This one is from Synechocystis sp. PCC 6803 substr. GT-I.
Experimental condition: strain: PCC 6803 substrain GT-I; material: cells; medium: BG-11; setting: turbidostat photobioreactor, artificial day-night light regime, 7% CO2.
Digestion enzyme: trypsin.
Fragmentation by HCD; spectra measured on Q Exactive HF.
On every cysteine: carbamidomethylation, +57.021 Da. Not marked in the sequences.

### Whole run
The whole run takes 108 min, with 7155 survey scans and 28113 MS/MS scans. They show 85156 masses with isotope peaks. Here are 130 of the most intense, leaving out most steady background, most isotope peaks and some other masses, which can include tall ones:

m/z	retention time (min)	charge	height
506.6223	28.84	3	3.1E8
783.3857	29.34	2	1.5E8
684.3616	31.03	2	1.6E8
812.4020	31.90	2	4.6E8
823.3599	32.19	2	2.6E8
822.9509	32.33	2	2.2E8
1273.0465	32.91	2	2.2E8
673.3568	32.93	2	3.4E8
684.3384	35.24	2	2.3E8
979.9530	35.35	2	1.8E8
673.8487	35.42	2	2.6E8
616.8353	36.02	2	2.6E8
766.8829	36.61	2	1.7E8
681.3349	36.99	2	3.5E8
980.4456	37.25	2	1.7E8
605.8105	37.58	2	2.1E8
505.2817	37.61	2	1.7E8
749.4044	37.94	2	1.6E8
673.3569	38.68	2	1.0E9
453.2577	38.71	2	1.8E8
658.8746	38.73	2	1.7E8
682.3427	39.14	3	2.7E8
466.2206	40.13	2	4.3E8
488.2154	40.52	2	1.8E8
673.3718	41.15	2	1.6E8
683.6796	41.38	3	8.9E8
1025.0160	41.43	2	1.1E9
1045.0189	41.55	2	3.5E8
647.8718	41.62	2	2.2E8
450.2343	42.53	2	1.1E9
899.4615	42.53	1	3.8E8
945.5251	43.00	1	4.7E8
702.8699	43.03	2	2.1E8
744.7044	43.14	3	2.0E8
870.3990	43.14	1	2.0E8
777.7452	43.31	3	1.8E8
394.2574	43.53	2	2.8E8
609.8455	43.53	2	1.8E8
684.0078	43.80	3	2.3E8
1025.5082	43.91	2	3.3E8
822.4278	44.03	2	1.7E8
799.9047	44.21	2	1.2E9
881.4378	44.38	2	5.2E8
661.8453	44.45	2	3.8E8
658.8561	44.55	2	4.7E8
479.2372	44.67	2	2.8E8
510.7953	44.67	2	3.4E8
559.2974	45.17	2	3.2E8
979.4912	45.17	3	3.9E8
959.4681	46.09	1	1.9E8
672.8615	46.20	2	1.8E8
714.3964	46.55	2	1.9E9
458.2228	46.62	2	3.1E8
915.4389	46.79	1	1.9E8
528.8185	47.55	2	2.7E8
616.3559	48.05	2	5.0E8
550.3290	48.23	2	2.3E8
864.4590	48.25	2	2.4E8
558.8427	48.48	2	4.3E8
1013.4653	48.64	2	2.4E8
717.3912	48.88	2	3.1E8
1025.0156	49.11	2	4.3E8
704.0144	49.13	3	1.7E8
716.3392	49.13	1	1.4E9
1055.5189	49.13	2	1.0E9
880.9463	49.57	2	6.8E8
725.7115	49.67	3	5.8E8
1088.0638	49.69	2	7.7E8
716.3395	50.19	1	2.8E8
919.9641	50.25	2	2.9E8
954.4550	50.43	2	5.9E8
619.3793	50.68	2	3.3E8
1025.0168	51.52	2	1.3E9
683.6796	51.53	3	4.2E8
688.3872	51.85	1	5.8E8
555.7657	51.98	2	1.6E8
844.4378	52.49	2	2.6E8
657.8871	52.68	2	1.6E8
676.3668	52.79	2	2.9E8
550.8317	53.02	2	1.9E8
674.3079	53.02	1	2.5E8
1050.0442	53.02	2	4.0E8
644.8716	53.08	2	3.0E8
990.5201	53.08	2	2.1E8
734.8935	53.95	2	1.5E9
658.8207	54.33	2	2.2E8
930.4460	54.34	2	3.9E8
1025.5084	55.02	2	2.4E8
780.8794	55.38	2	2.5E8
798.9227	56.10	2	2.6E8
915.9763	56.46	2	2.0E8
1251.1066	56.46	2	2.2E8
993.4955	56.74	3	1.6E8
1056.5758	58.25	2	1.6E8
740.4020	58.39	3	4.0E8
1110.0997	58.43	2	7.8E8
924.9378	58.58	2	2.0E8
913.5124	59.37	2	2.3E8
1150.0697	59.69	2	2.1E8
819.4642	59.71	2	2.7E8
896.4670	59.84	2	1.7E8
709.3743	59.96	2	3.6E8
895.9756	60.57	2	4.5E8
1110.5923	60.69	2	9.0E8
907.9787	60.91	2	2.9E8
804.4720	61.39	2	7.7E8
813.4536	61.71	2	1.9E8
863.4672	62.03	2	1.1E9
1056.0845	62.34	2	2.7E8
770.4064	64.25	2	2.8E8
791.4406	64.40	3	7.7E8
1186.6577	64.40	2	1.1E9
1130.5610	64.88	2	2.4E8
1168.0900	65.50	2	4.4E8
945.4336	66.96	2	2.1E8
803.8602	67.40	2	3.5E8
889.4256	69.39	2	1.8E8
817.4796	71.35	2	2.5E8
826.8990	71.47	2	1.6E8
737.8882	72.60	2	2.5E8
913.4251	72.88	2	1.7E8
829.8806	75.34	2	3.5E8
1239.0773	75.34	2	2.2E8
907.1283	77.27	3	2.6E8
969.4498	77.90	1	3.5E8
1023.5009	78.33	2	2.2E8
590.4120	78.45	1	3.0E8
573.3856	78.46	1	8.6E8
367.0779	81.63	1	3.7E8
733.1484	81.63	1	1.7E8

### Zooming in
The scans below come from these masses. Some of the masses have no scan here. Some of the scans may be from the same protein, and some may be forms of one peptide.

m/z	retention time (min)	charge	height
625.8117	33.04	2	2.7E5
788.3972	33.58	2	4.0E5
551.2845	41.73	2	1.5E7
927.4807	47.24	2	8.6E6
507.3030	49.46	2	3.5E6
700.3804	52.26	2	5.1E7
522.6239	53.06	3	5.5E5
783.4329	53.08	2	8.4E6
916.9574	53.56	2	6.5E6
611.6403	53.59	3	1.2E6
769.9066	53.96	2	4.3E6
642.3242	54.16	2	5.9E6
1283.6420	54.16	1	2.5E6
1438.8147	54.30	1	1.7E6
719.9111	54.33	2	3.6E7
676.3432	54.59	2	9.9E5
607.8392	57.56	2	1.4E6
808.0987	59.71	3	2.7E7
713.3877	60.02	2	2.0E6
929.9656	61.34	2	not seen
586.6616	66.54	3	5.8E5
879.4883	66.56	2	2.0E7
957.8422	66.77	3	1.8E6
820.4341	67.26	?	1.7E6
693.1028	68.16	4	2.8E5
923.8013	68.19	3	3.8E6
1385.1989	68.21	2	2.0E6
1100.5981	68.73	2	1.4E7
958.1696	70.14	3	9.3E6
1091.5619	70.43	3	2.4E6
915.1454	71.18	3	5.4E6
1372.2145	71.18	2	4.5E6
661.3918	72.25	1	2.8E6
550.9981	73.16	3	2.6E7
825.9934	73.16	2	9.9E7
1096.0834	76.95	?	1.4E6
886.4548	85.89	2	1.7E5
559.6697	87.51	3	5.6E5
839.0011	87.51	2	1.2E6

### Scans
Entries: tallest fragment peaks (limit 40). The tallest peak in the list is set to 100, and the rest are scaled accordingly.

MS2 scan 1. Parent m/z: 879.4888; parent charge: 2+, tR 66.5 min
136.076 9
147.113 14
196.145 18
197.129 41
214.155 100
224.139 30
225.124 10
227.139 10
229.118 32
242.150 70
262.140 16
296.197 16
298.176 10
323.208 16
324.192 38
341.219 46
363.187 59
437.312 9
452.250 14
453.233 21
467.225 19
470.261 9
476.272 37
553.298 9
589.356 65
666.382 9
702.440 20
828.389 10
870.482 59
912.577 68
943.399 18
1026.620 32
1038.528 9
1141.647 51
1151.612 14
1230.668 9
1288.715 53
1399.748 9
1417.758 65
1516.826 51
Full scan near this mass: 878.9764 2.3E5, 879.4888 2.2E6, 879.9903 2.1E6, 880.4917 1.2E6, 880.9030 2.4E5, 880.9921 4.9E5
Ions assigned:
a2+: 214.155
b2+: 242.150
y8+: 912.577
y12+: 1417.758
y5+: 589.356
y3+: 363.187
precursor-H2O++: 870.482
y11+: 1288.715
y13+: 1516.826
y10+: 1141.647
b3+: 341.219
b3-NH3+: 324.192
y4+: 476.272
y9+: 1026.620
VE internal: 229.118
b2-H2O+: 224.139
b4-NH3+: 453.233
y6+: 702.440
y2+: 262.140
b3-H2O+: 323.208
y1+: 147.113
b4-H2O+: 452.250
b10-H2O+: 1151.612
b2-NH3+: 225.124
b7-H2O+: 828.389
PLIL internal: 437.312
b9-H2O+: 1038.528
b4+: 470.261
y12-H2O+: 1399.748
First choice: QLVEFDNPLILITDK
Reliability: confident, 99%
Protein: Chaperonin GroEL 2 (groEL2, P22034)

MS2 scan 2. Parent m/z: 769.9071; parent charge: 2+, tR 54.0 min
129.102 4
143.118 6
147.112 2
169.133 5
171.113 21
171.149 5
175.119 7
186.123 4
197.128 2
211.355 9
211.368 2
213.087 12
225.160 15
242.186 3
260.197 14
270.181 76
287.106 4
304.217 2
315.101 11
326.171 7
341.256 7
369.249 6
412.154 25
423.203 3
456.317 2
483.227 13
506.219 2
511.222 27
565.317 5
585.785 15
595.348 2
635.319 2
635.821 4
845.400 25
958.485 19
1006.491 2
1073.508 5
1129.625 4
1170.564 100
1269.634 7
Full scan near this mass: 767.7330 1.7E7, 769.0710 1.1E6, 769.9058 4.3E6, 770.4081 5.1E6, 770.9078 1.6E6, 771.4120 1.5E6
Ions assigned:
y10+: 1170.564
b3+: 270.181
y7+: 845.400
b2+: 171.113
y8+: 958.485
y10++: 585.785
PD internal: 213.087
PDL internal: 326.171
y11+: 1269.634
a4+: 341.256
y1+: 175.119
b4+: 369.249
a2+: 143.118
y9+: 1073.508
VP-CO internal: 169.133
y7++: 423.203
a3+: 242.186
VP internal: 197.128
y11++: 635.319
y4+: 506.219
First choice: GLVVPDLPLEESDR
Reliability: confident, 99%
Protein: Tryptophan synthase alpha chain (trpA, P77960)

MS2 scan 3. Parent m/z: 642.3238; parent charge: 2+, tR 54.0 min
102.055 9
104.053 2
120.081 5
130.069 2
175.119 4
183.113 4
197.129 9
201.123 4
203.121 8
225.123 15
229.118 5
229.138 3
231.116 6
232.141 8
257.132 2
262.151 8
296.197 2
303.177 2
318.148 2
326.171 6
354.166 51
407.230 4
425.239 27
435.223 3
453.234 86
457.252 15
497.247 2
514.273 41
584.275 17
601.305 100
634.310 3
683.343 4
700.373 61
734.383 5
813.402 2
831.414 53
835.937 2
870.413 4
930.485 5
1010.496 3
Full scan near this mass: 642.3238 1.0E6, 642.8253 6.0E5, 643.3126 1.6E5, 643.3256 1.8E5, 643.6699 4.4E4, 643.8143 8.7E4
Ions assigned:
y7+: 601.305
b4+: 453.234
y8+: 700.373
y9+: 831.414
b3+: 354.166
y6+: 514.273
a4+: 425.239
b5+: 584.275
y5+: 457.252
b2+: 225.123
imm(E): 102.055
a2+: 197.129
VM-CO internal: 203.121
y2+: 232.141
VM internal: 231.116
a3+: 326.171
EV internal: 229.118
y10+: 930.485
b6+: 683.343
y1+: 175.119
EV-CO internal: 201.123
b4-H2O+: 435.223
MVS internal: 318.148
imm(M): 104.053
y9-H2O+: 813.402
y3+: 303.177
y6-NH3+: 497.247
First choice: [Gln->pyro-Glu]-QLEVMVSGPGAGR
Reliability: confident, 99%
Protein: Small ribosomal subunit protein uS11 (rpsK, P73298)

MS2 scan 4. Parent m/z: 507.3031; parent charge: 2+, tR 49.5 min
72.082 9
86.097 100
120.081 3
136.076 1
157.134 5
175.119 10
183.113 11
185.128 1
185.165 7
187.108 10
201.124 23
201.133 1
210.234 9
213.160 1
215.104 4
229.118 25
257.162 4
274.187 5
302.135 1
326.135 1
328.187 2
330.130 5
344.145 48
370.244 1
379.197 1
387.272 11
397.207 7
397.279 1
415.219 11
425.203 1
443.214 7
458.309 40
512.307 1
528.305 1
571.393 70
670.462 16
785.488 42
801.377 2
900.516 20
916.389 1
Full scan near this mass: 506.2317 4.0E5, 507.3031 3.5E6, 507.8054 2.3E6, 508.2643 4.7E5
Ions assigned:
imm(L/I): 86.097
y5+: 571.393
b3+: 344.145
y7+: 785.488
y4+: 458.309
b2+: 229.118
a2+: 201.124
y8+: 900.516
y6+: 670.462
a4+: 415.219
y3+: 387.272
y1+: 175.119
DV-CO internal: 187.108
imm(V): 72.082
VL-CO internal: 185.165
b4+: 443.214
y2+: 274.187
LA-CO internal: 157.134
DDV internal: 330.130
DV internal: 215.104
y2-NH3+: 257.162
DVL internal: 328.187
LA internal: 185.128
VL internal: 213.160
b3-H2O+: 326.135
b4-H2O+: 425.203
VLAI internal: 397.279
y3-NH3+: 370.244
First choice: LDDVLAIVR
Reliability: confident, 99%
Protein: Tryptophan synthase alpha chain (trpA, P77960)

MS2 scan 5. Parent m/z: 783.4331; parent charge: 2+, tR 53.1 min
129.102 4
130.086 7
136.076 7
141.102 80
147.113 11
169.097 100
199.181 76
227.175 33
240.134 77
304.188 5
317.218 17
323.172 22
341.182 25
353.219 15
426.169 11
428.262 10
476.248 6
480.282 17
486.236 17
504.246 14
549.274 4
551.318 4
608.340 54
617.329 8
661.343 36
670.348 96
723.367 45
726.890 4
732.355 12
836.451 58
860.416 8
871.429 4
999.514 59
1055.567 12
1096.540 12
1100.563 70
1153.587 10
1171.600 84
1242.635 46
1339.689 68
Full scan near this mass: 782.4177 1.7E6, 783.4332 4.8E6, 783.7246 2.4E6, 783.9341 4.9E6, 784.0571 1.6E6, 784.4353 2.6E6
Ions assigned:
PA internal: 169.097
y13++: 670.348
y11+: 1171.600
PA-CO internal: 141.102
PAA internal: 240.134
a2+: 199.181
y10+: 1100.563
y13+: 1339.689
y9+: 999.514
y8+: 836.451
y6+: 608.340
y12+: 1242.635
y7+: 723.367
y13-H2O++: 661.343
b2+: 227.175
PAAT internal: 341.182
y4+: 480.282
y3+: 317.218
LPAA internal: 353.219
PAATY internal: 504.246
y1+: 147.113
y11-H2O+: 1153.587
PAATYL internal: 617.329
y1-NH3+: 130.086
imm(Y): 136.076
y5+: 551.318
y14++: 726.890
y1-H2O+: 129.102
First choice: ILPAATYLDGAYGLK
Reliability: confident, 99%
Protein: Malate dehydrogenase (mdh, Q55383)

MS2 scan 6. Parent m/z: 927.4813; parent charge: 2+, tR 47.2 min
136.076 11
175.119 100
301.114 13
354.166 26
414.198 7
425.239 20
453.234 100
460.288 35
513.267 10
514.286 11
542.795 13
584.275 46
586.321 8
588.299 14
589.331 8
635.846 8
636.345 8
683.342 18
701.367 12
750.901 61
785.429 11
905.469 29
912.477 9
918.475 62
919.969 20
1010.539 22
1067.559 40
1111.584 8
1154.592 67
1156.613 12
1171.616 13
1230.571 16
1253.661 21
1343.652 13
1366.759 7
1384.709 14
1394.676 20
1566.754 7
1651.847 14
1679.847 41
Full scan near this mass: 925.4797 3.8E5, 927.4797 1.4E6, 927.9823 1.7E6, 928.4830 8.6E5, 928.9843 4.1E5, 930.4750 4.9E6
Compared with scan 3, the neutral mass is about 570.32 Da heavier. Shared peaks include that scan's b3+, b4+, b5+, b6+ and y1+. Moved by the same mass: scan 3's y7+ to 1171.616 (y12+ here).
Ions assigned:
b4+: 453.234
y1+: 175.119
y12-NH3+: 1154.592
precursor-H2O++: 918.475
y15++: 750.901
b5+: 584.275
b17+: 1679.847
y11-NH3+: 1067.559
y4+: 460.288
b3+: 354.166
y10-NH3+: 1010.539
y13-NH3+: 1253.661
a4+: 425.239
b14+: 1394.676
b6+: 683.342
y14-NH3+: 1384.709
a17+: 1651.847
y11++: 542.795
y12+: 1171.616
y14++: 701.367
y10++: 514.286
y7-NH3+: 785.429
y13++ isotope: 636.345
y5+: 589.331
y13++: 635.846
b16+: 1566.754
First choice: [Gln->pyro-Glu]-QLEVMVSGPGAGRETAIR
Reliability: confident, 99%
Protein: Small ribosomal subunit protein uS11 (rpsK, P73298)

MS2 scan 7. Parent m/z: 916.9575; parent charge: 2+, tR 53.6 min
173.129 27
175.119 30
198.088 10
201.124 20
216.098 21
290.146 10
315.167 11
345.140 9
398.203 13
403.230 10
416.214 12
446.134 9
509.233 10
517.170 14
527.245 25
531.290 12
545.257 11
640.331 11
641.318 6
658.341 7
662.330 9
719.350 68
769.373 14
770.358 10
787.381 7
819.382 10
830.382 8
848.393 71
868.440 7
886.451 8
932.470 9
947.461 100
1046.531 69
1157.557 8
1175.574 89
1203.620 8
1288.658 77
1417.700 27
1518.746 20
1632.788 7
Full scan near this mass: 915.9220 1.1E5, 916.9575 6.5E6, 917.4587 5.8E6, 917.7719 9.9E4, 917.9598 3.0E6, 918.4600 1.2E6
Ions assigned:
y8+: 947.461
y10+: 1175.574
y11+: 1288.658
y7+: 848.393
y9+: 1046.531
y6+: 719.350
y1+: 175.119
y12+: 1417.700
a2+: 173.129
b5-H2O+: 527.245
NT internal: 216.098
y13+: 1518.746
b2+: 201.124
b7-H2O+: 769.373
b4-H2O+: 398.203
b4+: 416.214
y4+: 531.290
b3+: 315.167
b6-H2O+: 640.331
b5+: 545.257
y3+: 403.230
NT-H2O internal: 198.088
y2+: 290.146
b7-NH3+: 770.358
NTE internal: 345.140
y5+: 662.330
y10-H2O+: 1157.557
b8+: 886.451
y7-H2O+: 830.382
y14+: 1632.788
b8-H2O+: 868.440
b6+: 658.341
b7+: 787.381
b6-NH3+: 641.318
First choice: SLNTELEVVEGMQIDR
Reliability: confident, 99%
Protein: Chaperonin GroEL 2 (groEL2, P22034)

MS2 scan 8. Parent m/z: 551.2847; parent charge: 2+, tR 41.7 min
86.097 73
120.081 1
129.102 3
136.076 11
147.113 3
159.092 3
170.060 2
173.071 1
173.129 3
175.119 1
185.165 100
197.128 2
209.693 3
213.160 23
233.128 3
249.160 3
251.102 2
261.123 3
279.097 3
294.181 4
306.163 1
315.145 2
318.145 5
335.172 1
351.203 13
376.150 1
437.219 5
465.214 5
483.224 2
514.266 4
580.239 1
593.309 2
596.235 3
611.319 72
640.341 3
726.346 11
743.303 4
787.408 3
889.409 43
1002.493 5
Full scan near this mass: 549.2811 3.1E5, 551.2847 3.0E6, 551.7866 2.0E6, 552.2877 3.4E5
Ions assigned:
a2+: 185.165
imm(L/I): 86.097
y5+: 611.319
y7+: 889.409
b2+: 213.160
y3+: 351.203
imm(Y): 136.076
y6+: 726.346
y8+: 1002.493
PYG internal: 318.145
PYGF internal: 465.214
y2+: 294.181
y4+: 514.266
y1-H2O+: 129.102
y1+: 147.113
PY-CO internal: 233.128
PY internal: 261.123
YD internal: 279.097
YD-CO internal: 251.102
y5++: 306.163
imm(F): 120.081
YDP internal: 376.150
First choice: VIYDPYGFK
Reliability: confident, 99%
Protein: 1,4-alpha-glucan branching enzyme GlgB (glgB, P52981)

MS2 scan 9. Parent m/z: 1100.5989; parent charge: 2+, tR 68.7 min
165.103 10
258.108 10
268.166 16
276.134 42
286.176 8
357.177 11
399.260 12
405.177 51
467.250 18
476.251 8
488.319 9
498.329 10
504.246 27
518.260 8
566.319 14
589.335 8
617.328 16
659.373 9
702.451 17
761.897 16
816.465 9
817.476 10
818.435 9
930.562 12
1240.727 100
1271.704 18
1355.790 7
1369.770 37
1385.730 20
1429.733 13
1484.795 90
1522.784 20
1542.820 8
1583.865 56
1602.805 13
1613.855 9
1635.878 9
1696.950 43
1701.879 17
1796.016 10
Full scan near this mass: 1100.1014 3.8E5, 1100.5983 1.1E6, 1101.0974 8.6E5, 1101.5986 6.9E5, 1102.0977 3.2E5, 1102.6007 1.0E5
Ions assigned:
y11+: 1240.727
y13+: 1484.795
y14+: 1583.865
b3+: 405.177
y15+: 1696.950
b2+: 276.134
y12+: 1369.770
b4+: 504.246
y6+: 702.451
b5+: 617.328
y8+: 930.562
QEV internal: 357.177
y7+: 817.476
QE internal: 258.108
y16+: 1796.016
y4+: 488.319
a4+: 476.251
a5+: 589.335
First choice: FQEVLVDEPNVLDTISILR
Reliability: confident, 99%
Protein: Chaperone protein ClpB 2 (clpB2, P74361)

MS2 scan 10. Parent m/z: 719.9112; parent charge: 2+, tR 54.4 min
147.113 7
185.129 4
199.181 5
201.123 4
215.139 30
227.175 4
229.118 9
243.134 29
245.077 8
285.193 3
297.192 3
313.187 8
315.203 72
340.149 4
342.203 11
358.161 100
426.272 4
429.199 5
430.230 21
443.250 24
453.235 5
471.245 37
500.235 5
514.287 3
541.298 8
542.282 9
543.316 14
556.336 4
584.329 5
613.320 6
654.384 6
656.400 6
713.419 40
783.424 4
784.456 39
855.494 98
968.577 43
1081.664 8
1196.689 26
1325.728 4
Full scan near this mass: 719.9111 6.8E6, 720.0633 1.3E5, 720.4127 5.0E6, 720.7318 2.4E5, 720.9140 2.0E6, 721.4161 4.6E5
Ions assigned:
b3+: 358.161
y9+: 855.494
y3+: 315.203
y10+: 968.577
y7+: 713.419
y8+: 784.456
b4+: 471.245
a2+: 215.139
b2+: 243.134
y12+: 1196.689
a4+: 443.250
y4+: 430.230
y5+: 543.316
DLI internal: 342.203
DL internal: 229.118
ED internal: 245.077
IAAG internal: 313.187
y11+: 1081.664
y1+: 147.113
y6+: 656.400
LI-CO internal: 199.181
b4-H2O+: 453.235
b5+: 584.329
y2-NH3+: 201.123
y13+: 1325.728
a5+: 556.336
LI internal: 227.175
b3-H2O+: 340.149
IA internal: 185.129
b8+: 783.424
y3-H2O+: 297.192
First choice: IEDLIAAGIIDPAK
Reliability: confident, 99%
Protein: Chaperonin GroEL 2 (groEL2, P22034)

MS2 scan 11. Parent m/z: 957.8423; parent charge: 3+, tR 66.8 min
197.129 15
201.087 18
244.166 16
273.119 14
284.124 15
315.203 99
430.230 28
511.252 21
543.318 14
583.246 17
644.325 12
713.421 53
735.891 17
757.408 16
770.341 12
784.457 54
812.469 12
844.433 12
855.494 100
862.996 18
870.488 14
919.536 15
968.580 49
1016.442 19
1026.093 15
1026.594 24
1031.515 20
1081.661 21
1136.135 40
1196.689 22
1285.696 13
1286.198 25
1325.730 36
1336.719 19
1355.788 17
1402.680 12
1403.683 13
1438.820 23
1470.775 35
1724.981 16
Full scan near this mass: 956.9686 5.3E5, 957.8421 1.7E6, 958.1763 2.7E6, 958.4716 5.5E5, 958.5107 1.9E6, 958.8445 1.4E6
Compared with scan 10, this peptide measures about 1432.70 Da heavier. Shared peaks include scan 10's y5+, y7+, y8+, y9+, y10+, y11+, y12+ and y13+.
Ions assigned:
y9+: 855.494
y3+: 315.203
y8+: 784.457
y7+: 713.421
y10+: 968.580
y22++: 1136.135
y13+: 1325.730
y4+: 430.230
y25++ isotope: 1286.198
y20++ isotope: 1026.594
y14+: 1438.820
y12+: 1196.689
y11+: 1081.661
b10-H2O+: 1016.442
y17++: 862.996
b2+: 201.087
b6-H2O+: 583.246
y17+: 1724.981
b3-H2O+: 284.124
y20++: 1026.093
y18++: 919.536
y5+: 543.318
TGN internal: 273.119
y25++: 1285.696
y16++: 812.469
First choice: EATGNQGYNVITGKIEDLIAAGIIDPAK
Reliability: confident, 99%
Protein: Chaperonin GroEL 2 (groEL2, P22034)

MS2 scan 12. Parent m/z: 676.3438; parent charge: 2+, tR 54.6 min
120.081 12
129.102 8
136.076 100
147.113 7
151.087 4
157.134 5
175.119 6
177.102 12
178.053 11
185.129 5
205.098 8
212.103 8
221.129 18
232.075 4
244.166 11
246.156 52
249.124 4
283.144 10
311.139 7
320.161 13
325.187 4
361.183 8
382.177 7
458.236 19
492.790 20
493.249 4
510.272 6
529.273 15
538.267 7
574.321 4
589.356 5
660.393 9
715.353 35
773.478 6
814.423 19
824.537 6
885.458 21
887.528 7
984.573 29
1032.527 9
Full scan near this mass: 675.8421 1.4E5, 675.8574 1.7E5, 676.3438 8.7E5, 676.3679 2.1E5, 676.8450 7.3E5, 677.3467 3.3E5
Ions assigned:
imm(Y): 136.076
y2+: 246.156
y6+: 715.353
y8+: 885.458
y7+: 814.423
y4+: 458.236
y5+: 529.273
b3+: 320.161
imm(F): 120.081
YF-CO internal: 283.144
y9+: 1032.527
a2+: 129.102
y3+: 361.183
YF internal: 311.139
YFA internal: 382.177
b5+: 538.267
y1+: 175.119
a5+: 510.272
First choice: GVYFAVWAPN[Deamidated]AR
Reliability: confident, 99%
Protein: 1,4-alpha-glucan branching enzyme GlgB (glgB, P52981)

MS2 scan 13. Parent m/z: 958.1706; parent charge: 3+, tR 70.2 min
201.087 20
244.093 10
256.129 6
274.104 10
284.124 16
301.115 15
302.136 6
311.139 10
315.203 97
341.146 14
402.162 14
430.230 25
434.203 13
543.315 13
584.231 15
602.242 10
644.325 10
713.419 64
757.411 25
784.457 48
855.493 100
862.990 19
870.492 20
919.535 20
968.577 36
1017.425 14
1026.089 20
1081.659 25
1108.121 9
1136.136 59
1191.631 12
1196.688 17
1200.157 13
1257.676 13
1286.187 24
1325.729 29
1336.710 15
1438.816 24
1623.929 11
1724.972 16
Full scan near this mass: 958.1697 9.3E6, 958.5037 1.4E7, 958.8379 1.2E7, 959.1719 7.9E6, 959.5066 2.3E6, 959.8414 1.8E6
Relative to scan 11, this peptide measures about 0.98 Da heavier. Shared peaks include scan 11's y12+, y13+, y14+, y17+, y17++, y18++, y20++ and y22++. Shifted by that mass, divided by the ion's charge: that scan's y25++ to 1286.187.
Ions assigned:
y9+: 855.493
y3+: 315.203
y7+: 713.419
y22++: 1136.136
y8+: 784.457
y10+: 968.577
y13+: 1325.729
y11+: 1081.659
y4+: 430.230
y25++: 1286.187
y14+: 1438.816
y18++: 919.535
b2+: 201.087
y20++: 1026.089
y17++: 862.990
y12+: 1196.688
b3-H2O+: 284.124
y17+: 1724.972
GN[Deamidated]Q internal: 301.115
y26++: 1336.710
b6-H2O+: 584.231
b10-H2O+: 1017.425
TGN[Deamidated]Q internal: 402.162
b4-H2O+: 341.146
y5+: 543.315
GYNV internal: 434.203
y23++: 1200.157
y24++: 1257.676
y16+: 1623.929
TGN[Deamidated] internal: 274.104
b6+: 602.242
N[Deamidated]Q internal: 244.093
b3+: 302.136
First choice: EATGN[Deamidated]QGYNVITGKIEDLIAAGIIDPAK
Reliability: probable, 95%
Protein: Chaperonin GroEL 2 (groEL2, P22034)

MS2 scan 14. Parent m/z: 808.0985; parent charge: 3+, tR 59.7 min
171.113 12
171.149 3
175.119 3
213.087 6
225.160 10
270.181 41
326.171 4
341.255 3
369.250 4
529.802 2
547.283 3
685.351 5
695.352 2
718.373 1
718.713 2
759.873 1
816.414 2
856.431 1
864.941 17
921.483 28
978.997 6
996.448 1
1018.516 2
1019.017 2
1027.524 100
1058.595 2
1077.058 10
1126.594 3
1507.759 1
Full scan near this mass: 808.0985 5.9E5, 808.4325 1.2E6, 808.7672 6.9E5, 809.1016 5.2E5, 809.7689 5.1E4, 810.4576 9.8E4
Compared with scan 2, this peptide measures about 883.47 Da heavier. The peaks in common include scan 2's b2+, b3+, b4+ and y1+. Shifted by that mass, divided by the ion's charge: scan 2's y7++ to 864.941 (y15++ here), y10++ to 1027.524 (y18++ here), y11++ to 1077.058 (y19++ here).
Ions assigned:
y18++: 1027.524
b3+: 270.181
y16++: 921.483
y15++: 864.941
b2+: 171.113
y19++: 1077.058
PD internal: 213.087
y17++: 978.997
b4+: 369.250
PDL internal: 326.171
y1+: 175.119
a4+: 341.255
y20++: 1126.594
y5+: 547.283
y18-NH3++: 1019.017
y12++: 695.352
y9+: 1058.595
y19+++ isotope: 718.713
y14++: 816.414
y9++: 529.802
y18-H2O++: 1018.516
y13++: 759.873
y19+++: 718.373
y15-NH3++: 856.431
First choice: GLVVPDLPLEESDRLLEATAER
Reliability: confident, 99%
Protein: Tryptophan synthase alpha chain (trpA, P77960)

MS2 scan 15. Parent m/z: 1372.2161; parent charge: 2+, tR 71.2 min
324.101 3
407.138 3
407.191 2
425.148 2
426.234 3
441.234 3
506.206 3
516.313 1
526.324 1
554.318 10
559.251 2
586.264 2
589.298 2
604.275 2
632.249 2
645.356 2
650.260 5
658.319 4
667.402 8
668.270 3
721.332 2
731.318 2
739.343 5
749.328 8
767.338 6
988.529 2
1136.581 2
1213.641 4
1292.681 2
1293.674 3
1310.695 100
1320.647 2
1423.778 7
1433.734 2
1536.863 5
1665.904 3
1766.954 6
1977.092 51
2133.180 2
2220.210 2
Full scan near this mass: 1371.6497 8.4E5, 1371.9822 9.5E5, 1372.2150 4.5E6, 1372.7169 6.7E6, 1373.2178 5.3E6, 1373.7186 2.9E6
Ions assigned:
y11+: 1310.695
y17+: 1977.092
PITEL internal: 554.318
b7-H2O+: 749.328
PITELI internal: 667.402
y12+: 1423.778
y15+: 1766.954
b7+: 767.338
y13+: 1536.863
b6-H2O+: 650.260
a7+: 739.343
y10+: 1213.641
b3-H2O+: 407.138
y11-NH3+: 1293.674
b6+: 668.270
PITE internal: 441.234
y14+: 1665.904
b2+: 324.101
b4-H2O+: 506.206
y20+: 2220.210
y19+: 2133.180
y11-H2O+: 1292.681
b13+: 1433.734
b3+: 425.148
y5+: 645.356
b12+: 1320.647
y8+: 988.529
y4+: 516.313
First choice: YCTVSGVPITELIPPQTIEELVER
Reliability: confident, 99%
Protein: Malate dehydrogenase (mdh, Q55383)

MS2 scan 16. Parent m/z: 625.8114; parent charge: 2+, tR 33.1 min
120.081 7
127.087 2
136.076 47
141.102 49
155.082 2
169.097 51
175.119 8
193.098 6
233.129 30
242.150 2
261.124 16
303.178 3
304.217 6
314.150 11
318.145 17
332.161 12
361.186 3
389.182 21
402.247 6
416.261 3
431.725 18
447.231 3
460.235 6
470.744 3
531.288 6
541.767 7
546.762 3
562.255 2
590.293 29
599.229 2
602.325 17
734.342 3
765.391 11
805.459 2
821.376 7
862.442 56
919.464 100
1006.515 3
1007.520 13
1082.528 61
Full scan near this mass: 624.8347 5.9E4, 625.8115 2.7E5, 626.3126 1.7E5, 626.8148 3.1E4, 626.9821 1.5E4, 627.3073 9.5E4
Ions assigned:
y8+: 919.464
y9+: 1082.528
y7+: 862.442
b2+: 169.097
a2+: 141.102
imm(Y): 136.076
PY-CO internal: 233.129
y10++: 590.293
b4+: 389.182
y7++: 431.725
PYG internal: 318.145
y5+: 602.325
PY internal: 261.124
b3+: 332.161
y6+: 765.391
b3-H2O+: 314.150
y1+: 175.119
y9++: 541.767
y4+: 531.288
y8++: 460.235
y3+: 402.247
a4+: 361.186
GP-CO internal: 127.087
GP internal: 155.082
First choice: APYGPYAENLR
Reliability: confident, 99%
Protein: Sll8001 protein (sll8001, Q6ZE91)

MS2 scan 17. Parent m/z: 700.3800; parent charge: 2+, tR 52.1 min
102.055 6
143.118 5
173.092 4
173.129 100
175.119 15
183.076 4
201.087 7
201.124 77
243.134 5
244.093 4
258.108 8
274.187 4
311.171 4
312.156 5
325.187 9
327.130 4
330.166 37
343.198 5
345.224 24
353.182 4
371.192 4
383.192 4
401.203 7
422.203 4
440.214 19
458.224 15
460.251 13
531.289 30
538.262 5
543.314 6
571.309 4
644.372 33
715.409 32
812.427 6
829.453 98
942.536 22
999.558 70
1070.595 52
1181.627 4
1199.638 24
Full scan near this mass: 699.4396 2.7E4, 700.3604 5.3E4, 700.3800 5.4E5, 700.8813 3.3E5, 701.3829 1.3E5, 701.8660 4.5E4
Ions assigned:
a2+: 173.129
y8+: 829.453
b2+: 201.124
y10+: 999.558
y11+: 1070.595
b3+: 330.166
y6+: 644.372
y7+: 715.409
y5+: 531.289
y3+: 345.224
y12+: 1199.638
y9+: 942.536
b5-H2O+: 440.214
b5+: 458.224
y1+: 175.119
y4+: 460.251
EAG internal: 258.108
b4+: 401.203
EA internal: 201.087
imm(E): 102.055
y8-NH3+: 812.427
a6+: 543.314
LE internal: 243.134
b3-H2O+: 312.156
EA-CO internal: 173.092
EA-H2O internal: 183.076
b4-H2O+: 383.192
y2+: 274.187
y12-H2O+: 1181.627
b6+: 571.309
LEAG internal: 371.192
First choice: SLEAGINALADAVR
Reliability: confident, 99%
Protein: Chaperonin GroEL 2 (groEL2, P22034)

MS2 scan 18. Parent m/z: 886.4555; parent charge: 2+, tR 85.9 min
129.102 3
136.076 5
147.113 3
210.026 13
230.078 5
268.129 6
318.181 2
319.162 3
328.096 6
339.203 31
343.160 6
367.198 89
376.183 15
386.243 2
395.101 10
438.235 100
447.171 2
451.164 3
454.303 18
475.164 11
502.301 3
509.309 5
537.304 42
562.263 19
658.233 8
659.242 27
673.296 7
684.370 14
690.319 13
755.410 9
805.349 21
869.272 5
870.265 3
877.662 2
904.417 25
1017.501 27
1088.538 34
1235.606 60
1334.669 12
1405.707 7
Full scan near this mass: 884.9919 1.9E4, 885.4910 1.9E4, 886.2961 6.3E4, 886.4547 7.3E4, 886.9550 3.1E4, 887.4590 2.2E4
Ions assigned:
b5+: 438.235
b4+: 367.198
y11+: 1235.606
b6+: 537.304
y10+: 1088.538
a4+: 339.203
y9+: 1017.501
y8+: 904.417
y7+: 805.349
y5+: 562.263
y4+: 376.183
b7+: 684.370
y6+: 690.319
y12+: 1334.669
b8+: 755.410
y6-NH3+: 673.296
y13+: 1405.707
b3+: 268.129
VDQ internal: 343.160
GGD internal: 230.078
a6+: 509.309
y3+: 319.162
y1-H2O+: 129.102
y1+: 147.113
AVF internal: 318.181
First choice: LN[Ammonia-loss]GVAVFALVDQWGGDK
Reliability: likely, 70%
Protein: Slr1908 protein (slr1908, P73103), if the peptide is right

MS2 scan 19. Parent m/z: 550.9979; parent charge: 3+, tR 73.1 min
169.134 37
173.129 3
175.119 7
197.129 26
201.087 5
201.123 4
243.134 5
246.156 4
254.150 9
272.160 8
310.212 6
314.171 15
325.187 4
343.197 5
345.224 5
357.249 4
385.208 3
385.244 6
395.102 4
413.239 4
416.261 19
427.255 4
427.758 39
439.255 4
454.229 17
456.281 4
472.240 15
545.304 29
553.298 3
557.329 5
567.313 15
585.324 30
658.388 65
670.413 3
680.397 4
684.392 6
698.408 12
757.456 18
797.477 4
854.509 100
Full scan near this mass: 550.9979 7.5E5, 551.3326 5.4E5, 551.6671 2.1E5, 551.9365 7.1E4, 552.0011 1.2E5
Ions assigned:
y8+: 854.509
y6+: 658.388
y8++: 427.758
VP-CO internal: 169.134
b6+: 585.324
y5+: 545.304
VP internal: 197.129
y4+: 416.261
y7+: 757.456
IAE internal: 314.171
b6-H2O+: 567.313
b7+: 698.408
b3-H2O+: 254.150
b3+: 272.160
y1+: 175.119
b4+: 385.244
LVP internal: 310.212
SAIA internal: 343.197
y3+: 345.224
a6+: 557.329
AE internal: 201.087
EL internal: 243.134
b7-H2O+: 680.397
IAEL internal: 427.255
AELV internal: 413.239
a4+: 357.249
b8+: 797.477
ELVP internal: 439.255
b5+: 456.281
b2+: 201.123
y2+: 246.156
a2+: 173.129
a7+: 670.413
AIAE internal: 385.208
First choice: ISAIAELVPVLEAVAR
Reliability: confident, 99%
Protein: Chaperonin GroEL 2 (groEL2, P22034)

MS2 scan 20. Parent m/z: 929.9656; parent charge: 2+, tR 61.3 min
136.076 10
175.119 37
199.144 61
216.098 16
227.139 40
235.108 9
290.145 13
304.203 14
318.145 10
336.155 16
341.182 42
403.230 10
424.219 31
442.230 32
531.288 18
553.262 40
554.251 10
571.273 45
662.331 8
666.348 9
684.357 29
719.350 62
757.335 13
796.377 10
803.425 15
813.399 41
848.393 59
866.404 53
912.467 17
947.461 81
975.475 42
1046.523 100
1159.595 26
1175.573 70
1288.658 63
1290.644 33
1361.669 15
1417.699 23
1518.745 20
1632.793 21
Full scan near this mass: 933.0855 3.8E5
Relative to scan 7, this peptide measures about 26.02 Da heavier. Recurring here: that scan's y7+, y8+, y9+, y10+, y11+, y12+, y13+ and y14+. Moved by the same mass: that scan's b2+ to 227.139, b3+ to 341.182, b4+ to 442.230, b5+ to 571.273, b6+ to 684.357.
Ions assigned:
y9+: 1046.523
y8+: 947.461
y10+: 1175.573
y11+: 1288.658
y6+: 719.350
a2+: 199.144
y7+: 848.393
b5+: 571.273
b3+: 341.182
b7+: 813.399
b5-H2O+: 553.262
b2+: 227.139
y1+: 175.119
b4+: 442.230
b4-H2O+: 424.219
b6+: 684.357
y12+: 1417.699
y14+: 1632.793
y13+: 1518.745
y4+: 531.288
b8+: 912.467
NT internal: 216.098
y2+: 290.145
y3+: 403.230
b5-NH3+: 554.251
b7-NH3+: 796.377
b6-H2O+: 666.348
y5+: 662.331
First choice: [Delta:H(2)C(2)]-SLNTELEVVEGMQIDR
Reliability: likely, 75%
Protein: Chaperonin GroEL 2 (groEL2, P22034), if the peptide is right

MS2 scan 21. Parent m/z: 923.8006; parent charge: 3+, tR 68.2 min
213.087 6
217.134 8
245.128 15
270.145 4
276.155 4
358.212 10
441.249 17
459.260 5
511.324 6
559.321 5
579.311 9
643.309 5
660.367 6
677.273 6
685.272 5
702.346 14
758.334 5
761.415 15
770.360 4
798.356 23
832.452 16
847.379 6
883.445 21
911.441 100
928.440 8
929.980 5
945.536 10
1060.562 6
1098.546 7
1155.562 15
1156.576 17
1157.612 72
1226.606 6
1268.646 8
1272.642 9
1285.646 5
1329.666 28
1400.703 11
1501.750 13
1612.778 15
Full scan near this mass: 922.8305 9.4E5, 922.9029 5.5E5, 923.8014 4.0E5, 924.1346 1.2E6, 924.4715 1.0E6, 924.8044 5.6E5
Ions assigned:
b8+: 911.441
y11+: 1157.612
y13+: 1329.666
b7+: 798.356
a8+: 883.445
y8+: 832.452
PF internal: 245.128
b15+: 1612.778
y7+: 761.415
b10+: 1155.562
y15+: 1501.750
y14+: 1400.703
y9+: 945.536
IPF internal: 358.212
y11++: 579.311
y12+: 1272.642
b11+: 1268.646
PF-CO internal: 217.134
y6+: 660.367
DP internal: 213.087
y10+: 1060.562
b6+: 685.272
y5+: 559.321
PFLT internal: 459.260
y18++: 929.980
a7+: 770.360
First choice: [Gln->pyro-Glu]-QRGECALIPFLTAGDPDLATTAEALR
Reliability: confident, 99%
Protein: Tryptophan synthase alpha chain (trpA, P77960)

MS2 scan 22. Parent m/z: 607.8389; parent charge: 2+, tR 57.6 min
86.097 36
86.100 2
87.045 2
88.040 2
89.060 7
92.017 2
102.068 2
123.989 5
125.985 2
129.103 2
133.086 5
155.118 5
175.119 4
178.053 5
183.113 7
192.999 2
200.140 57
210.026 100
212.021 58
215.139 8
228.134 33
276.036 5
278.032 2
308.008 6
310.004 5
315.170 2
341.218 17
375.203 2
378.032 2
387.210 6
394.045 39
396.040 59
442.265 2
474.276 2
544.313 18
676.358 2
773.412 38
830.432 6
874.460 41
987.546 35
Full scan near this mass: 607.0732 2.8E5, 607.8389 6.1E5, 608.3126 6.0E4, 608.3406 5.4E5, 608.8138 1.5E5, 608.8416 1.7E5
Ions assigned:
a2+: 200.140
y7+: 874.460
y6+: 773.412
imm(L/I): 86.097
y8+: 987.546
b2+: 228.134
b3+: 341.218
IT internal: 215.139
y6++: 387.210
y1+: 175.119
b4+: 442.265
y5+: 676.358
First choice: NLITPMALWR
Reliability: confident, 99%
Protein: Probable dihydroorotase-like protein (pyrC', P72934)

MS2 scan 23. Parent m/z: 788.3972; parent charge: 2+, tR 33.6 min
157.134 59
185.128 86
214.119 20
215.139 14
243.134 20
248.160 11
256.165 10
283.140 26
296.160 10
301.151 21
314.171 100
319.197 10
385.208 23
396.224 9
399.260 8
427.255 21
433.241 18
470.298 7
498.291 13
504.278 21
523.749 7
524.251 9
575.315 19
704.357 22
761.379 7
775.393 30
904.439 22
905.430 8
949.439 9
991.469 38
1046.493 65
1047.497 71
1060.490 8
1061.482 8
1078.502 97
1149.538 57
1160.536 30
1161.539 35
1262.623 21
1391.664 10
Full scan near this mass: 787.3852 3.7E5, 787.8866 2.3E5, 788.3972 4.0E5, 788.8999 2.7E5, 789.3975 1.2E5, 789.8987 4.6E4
Ions assigned:
b3+: 314.171
y11+: 1078.502
b2+: 185.128
a2+: 157.134
y12+: 1149.538
y10+: 991.469
y8+: 775.393
y7+: 704.357
y9+: 904.439
b4+: 427.255
y13+: 1262.623
y5+: 504.278
LE internal: 243.134
y6+: 575.315
y4+: 433.241
LE-CO internal: 215.139
b5+: 498.291
y2+: 248.160
y3+: 319.197
b3-H2O+: 296.160
y14+: 1391.664
y11-NH3+: 1061.482
a4+: 399.260
y11-H2O+: 1060.490
a5+: 470.298
First choice: ALELASSEAEAANATK
Reliability: confident, 99%
Protein: Circadian input-output histidine kinase CikA (sll1871, P74137)

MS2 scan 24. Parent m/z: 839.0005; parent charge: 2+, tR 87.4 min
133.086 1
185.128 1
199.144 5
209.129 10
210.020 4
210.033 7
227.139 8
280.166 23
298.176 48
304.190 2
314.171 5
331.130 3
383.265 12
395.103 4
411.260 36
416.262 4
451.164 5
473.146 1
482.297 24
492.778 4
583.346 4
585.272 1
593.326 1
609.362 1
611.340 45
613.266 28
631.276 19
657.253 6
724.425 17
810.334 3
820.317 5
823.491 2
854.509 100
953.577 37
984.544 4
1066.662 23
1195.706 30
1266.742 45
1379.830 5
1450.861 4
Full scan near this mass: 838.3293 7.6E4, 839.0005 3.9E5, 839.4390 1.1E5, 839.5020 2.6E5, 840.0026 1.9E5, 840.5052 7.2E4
Relative to scan 19, the neutral mass is about 26.01 Da heavier. The peaks in common include scan 19's y4+ and y8+. Moved by the same mass: scan 19's b2+ to 227.139, b3+ to 298.176, b4+ to 411.260, b5+ to 482.297, b6+ to 611.340.
Ions assigned:
y8+: 854.509
b3+: 298.176
y12+: 1266.742
b6+: 611.340
y9+: 953.577
b4+: 411.260
y11+: 1195.706
b5+: 482.297
b3-H2O+: 280.166
y10+: 1066.662
b7+: 724.425
a4+: 383.265
b2-H2O+: 209.129
b2+: 227.139
IAE internal: 314.171
a2+: 199.144
y13+: 1379.830
y14+: 1450.861
y4+: 416.262
a6+: 583.346
b8+: 823.491
AI internal: 185.128
PVLEAV internal: 609.362
b6-H2O+: 593.326
First choice: [Delta:H(2)C(2)]-ISAIAELVPVLEAVAR
Reliability: probable, 90%
Protein: Chaperonin GroEL 2 (groEL2, P22034)

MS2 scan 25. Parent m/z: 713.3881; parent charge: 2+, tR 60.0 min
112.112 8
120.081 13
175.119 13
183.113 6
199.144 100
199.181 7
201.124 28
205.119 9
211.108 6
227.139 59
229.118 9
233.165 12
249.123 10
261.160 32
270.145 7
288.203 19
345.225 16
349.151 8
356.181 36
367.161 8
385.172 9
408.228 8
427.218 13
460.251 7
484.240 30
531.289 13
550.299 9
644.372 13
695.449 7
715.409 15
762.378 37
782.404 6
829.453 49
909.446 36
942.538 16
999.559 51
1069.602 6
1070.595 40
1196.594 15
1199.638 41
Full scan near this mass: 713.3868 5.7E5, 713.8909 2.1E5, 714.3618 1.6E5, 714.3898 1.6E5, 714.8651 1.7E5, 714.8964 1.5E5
Compared with scan 17, this peptide measures about 26.02 Da heavier. The peaks in common include scan 17's y5+, y6+, y7+, y8+, y9+, y10+, y11+ and y12+. Shifted by that mass: scan 17's b2+ to 227.139, b3+ to 356.181, b4+ to 427.218, b5+ to 484.240.
Ions assigned:
a2+: 199.144
b2+: 227.139
y10+: 999.559
y8+: 829.453
y12+: 1199.638
y11+: 1070.595
b3+: 356.181
b5+: 484.240
y3+: 345.225
y9+: 942.538
y7+: 715.409
y6+: 644.372
b4+: 427.218
y5+: 531.289
y1+: 175.119
y4+: 460.251
b8+: 782.404
First choice: [Delta:H(2)C(2)]-SLEAGINALADAVR
Reliability: likely, 80%
Protein: Chaperonin GroEL 2 (groEL2, P22034), if the peptide is right

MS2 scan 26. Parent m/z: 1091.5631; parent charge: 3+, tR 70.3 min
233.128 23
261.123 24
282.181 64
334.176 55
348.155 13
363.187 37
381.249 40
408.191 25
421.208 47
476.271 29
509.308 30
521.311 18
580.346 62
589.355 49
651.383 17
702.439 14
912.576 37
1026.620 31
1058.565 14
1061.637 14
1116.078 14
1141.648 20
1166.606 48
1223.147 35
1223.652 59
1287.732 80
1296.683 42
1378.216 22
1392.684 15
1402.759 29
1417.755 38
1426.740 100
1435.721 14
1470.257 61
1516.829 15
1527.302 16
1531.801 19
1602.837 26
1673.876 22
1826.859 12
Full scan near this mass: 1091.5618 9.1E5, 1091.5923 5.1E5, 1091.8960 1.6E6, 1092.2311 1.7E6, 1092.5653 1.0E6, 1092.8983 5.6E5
Compared with scan 1, this peptide measures about 1514.70 Da heavier. Shared peaks include scan 1's y4+, y5+, y6+, y8+, y9+, y10+, y12+ and y13+.
Ions assigned:
y24++: 1426.740
y25++: 1470.257
y21++ isotope: 1223.652
b3+: 334.176
y5+: 589.355
y20++: 1166.606
b4+: 421.208
y22++: 1296.683
y12+: 1417.755
y8+: 912.576
y3+: 363.187
y21++: 1223.147
y9+: 1026.620
y4+: 476.271
PYF internal: 408.191
PY internal: 261.123
PY-CO internal: 233.128
y23++: 1378.216
y10+: 1141.648
y13+: 1516.829
y19++: 1116.078
y18++: 1058.565
y6+: 702.439
SPY internal: 348.155
First choice: GYISPYFITDSDRQLVEFDNPLILITDK
Reliability: confident, 99%
Protein: Chaperonin GroEL 2 (groEL2, P22034)

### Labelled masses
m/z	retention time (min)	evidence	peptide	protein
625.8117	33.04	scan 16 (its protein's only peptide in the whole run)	APYGPYAENLR	Sll8001 protein (Q6ZE91) (rests on one peptide)
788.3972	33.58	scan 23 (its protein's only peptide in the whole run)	ALELASSEAEAANATK	Circadian input-output histidine kinase CikA (P74137) (rests on one peptide)
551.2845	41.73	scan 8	VIYDPYGFK	glgB
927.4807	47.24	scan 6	[Gln->pyro-Glu]-QLEVMVSGPGAGRETAIR	rpsK
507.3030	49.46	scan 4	LDDVLAIVR	trpA
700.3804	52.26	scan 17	SLEAGINALADAVR	groEL2
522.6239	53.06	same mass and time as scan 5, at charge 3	ILPAATYLDGAYGLK	mdh
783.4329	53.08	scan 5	ILPAATYLDGAYGLK	mdh
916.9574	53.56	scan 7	SLNTELEVVEGMQIDR	groEL2
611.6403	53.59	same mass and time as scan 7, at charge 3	SLNTELEVVEGMQIDR	groEL2
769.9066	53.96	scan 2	GLVVPDLPLEESDR	trpA
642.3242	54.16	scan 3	[Gln->pyro-Glu]-QLEVMVSGPGAGR	rpsK
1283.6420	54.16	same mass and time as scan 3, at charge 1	[Gln->pyro-Glu]-QLEVMVSGPGAGR	rpsK
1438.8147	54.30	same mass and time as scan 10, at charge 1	IEDLIAAGIIDPAK	groEL2
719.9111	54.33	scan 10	IEDLIAAGIIDPAK	groEL2
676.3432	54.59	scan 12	GVYFAVWAPN[Deamidated]AR	glgB
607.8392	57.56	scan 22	NLITPMALWR	pyrC'
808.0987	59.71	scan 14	GLVVPDLPLEESDRLLEATAER	trpA
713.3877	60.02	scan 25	[Delta:H(2)C(2)]-SLEAGINALADAVR (uncertain)	groEL2, if the peptide is right
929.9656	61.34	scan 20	[Delta:H(2)C(2)]-SLNTELEVVEGMQIDR (uncertain)	groEL2, if the peptide is right
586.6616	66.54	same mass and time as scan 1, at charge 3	QLVEFDNPLILITDK	groEL2
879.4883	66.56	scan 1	QLVEFDNPLILITDK	groEL2
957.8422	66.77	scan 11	EATGNQGYNVITGKIEDLIAAGIIDPAK	groEL2
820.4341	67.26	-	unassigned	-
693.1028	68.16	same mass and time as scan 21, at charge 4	[Gln->pyro-Glu]-QRGECALIPFLTAGDPDLATTAEALR	trpA
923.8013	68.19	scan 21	[Gln->pyro-Glu]-QRGECALIPFLTAGDPDLATTAEALR	trpA
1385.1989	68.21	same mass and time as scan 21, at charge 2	[Gln->pyro-Glu]-QRGECALIPFLTAGDPDLATTAEALR	trpA
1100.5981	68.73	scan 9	FQEVLVDEPNVLDTISILR	clpB2
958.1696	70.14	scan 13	EATGN[Deamidated]QGYNVITGKIEDLIAAGIIDPAK	groEL2
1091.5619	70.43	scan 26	GYISPYFITDSDRQLVEFDNPLILITDK	groEL2
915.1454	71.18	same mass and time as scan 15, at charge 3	YCTVSGVPITELIPPQTIEELVER	mdh
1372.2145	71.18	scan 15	YCTVSGVPITELIPPQTIEELVER	mdh
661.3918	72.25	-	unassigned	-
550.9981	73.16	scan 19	ISAIAELVPVLEAVAR	groEL2
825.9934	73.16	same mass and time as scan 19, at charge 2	ISAIAELVPVLEAVAR	groEL2
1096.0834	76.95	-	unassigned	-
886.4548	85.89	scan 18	LN[Ammonia-loss]GVAVFALVDQWGGDK (uncertain)	Slr1908 protein (P73103), if the peptide is right
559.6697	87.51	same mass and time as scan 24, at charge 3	[Delta:H(2)C(2)]-ISAIAELVPVLEAVAR	groEL2
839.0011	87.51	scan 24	[Delta:H(2)C(2)]-ISAIAELVPVLEAVAR	groEL2

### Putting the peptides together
- Scans 1, 7, 10, 11, 13, 17, 19, 24 and 26: 7 peptides of Chaperonin GroEL 2 (groEL2, P22034). These scans cover residues 14-27, 180-223, 225-240 and 473-500 of its 552 residues. Scans 20 and 25 may belong here too.
- Scans 2, 4, 14 and 21: 4 peptides of Tryptophan synthase alpha chain (trpA, P77960). These scans cover residues 13-38, 78-86 and 124-145 of its 264 residues.
- Scans 3 and 6: 2 peptides of Small ribosomal subunit protein uS11 (rpsK, P73298). These scans cover residues 82-99 of its 130 residues.
- Scans 5 and 15: 2 peptides of Malate dehydrogenase (mdh, Q55383). These scans cover residues 196-219 and 258-272 of its 324 residues.
- Scans 8 and 12: 2 peptides of 1,4-alpha-glucan branching enzyme GlgB (glgB, P52981). These scans cover residues 97-105 and 141-152 of its 770 residues.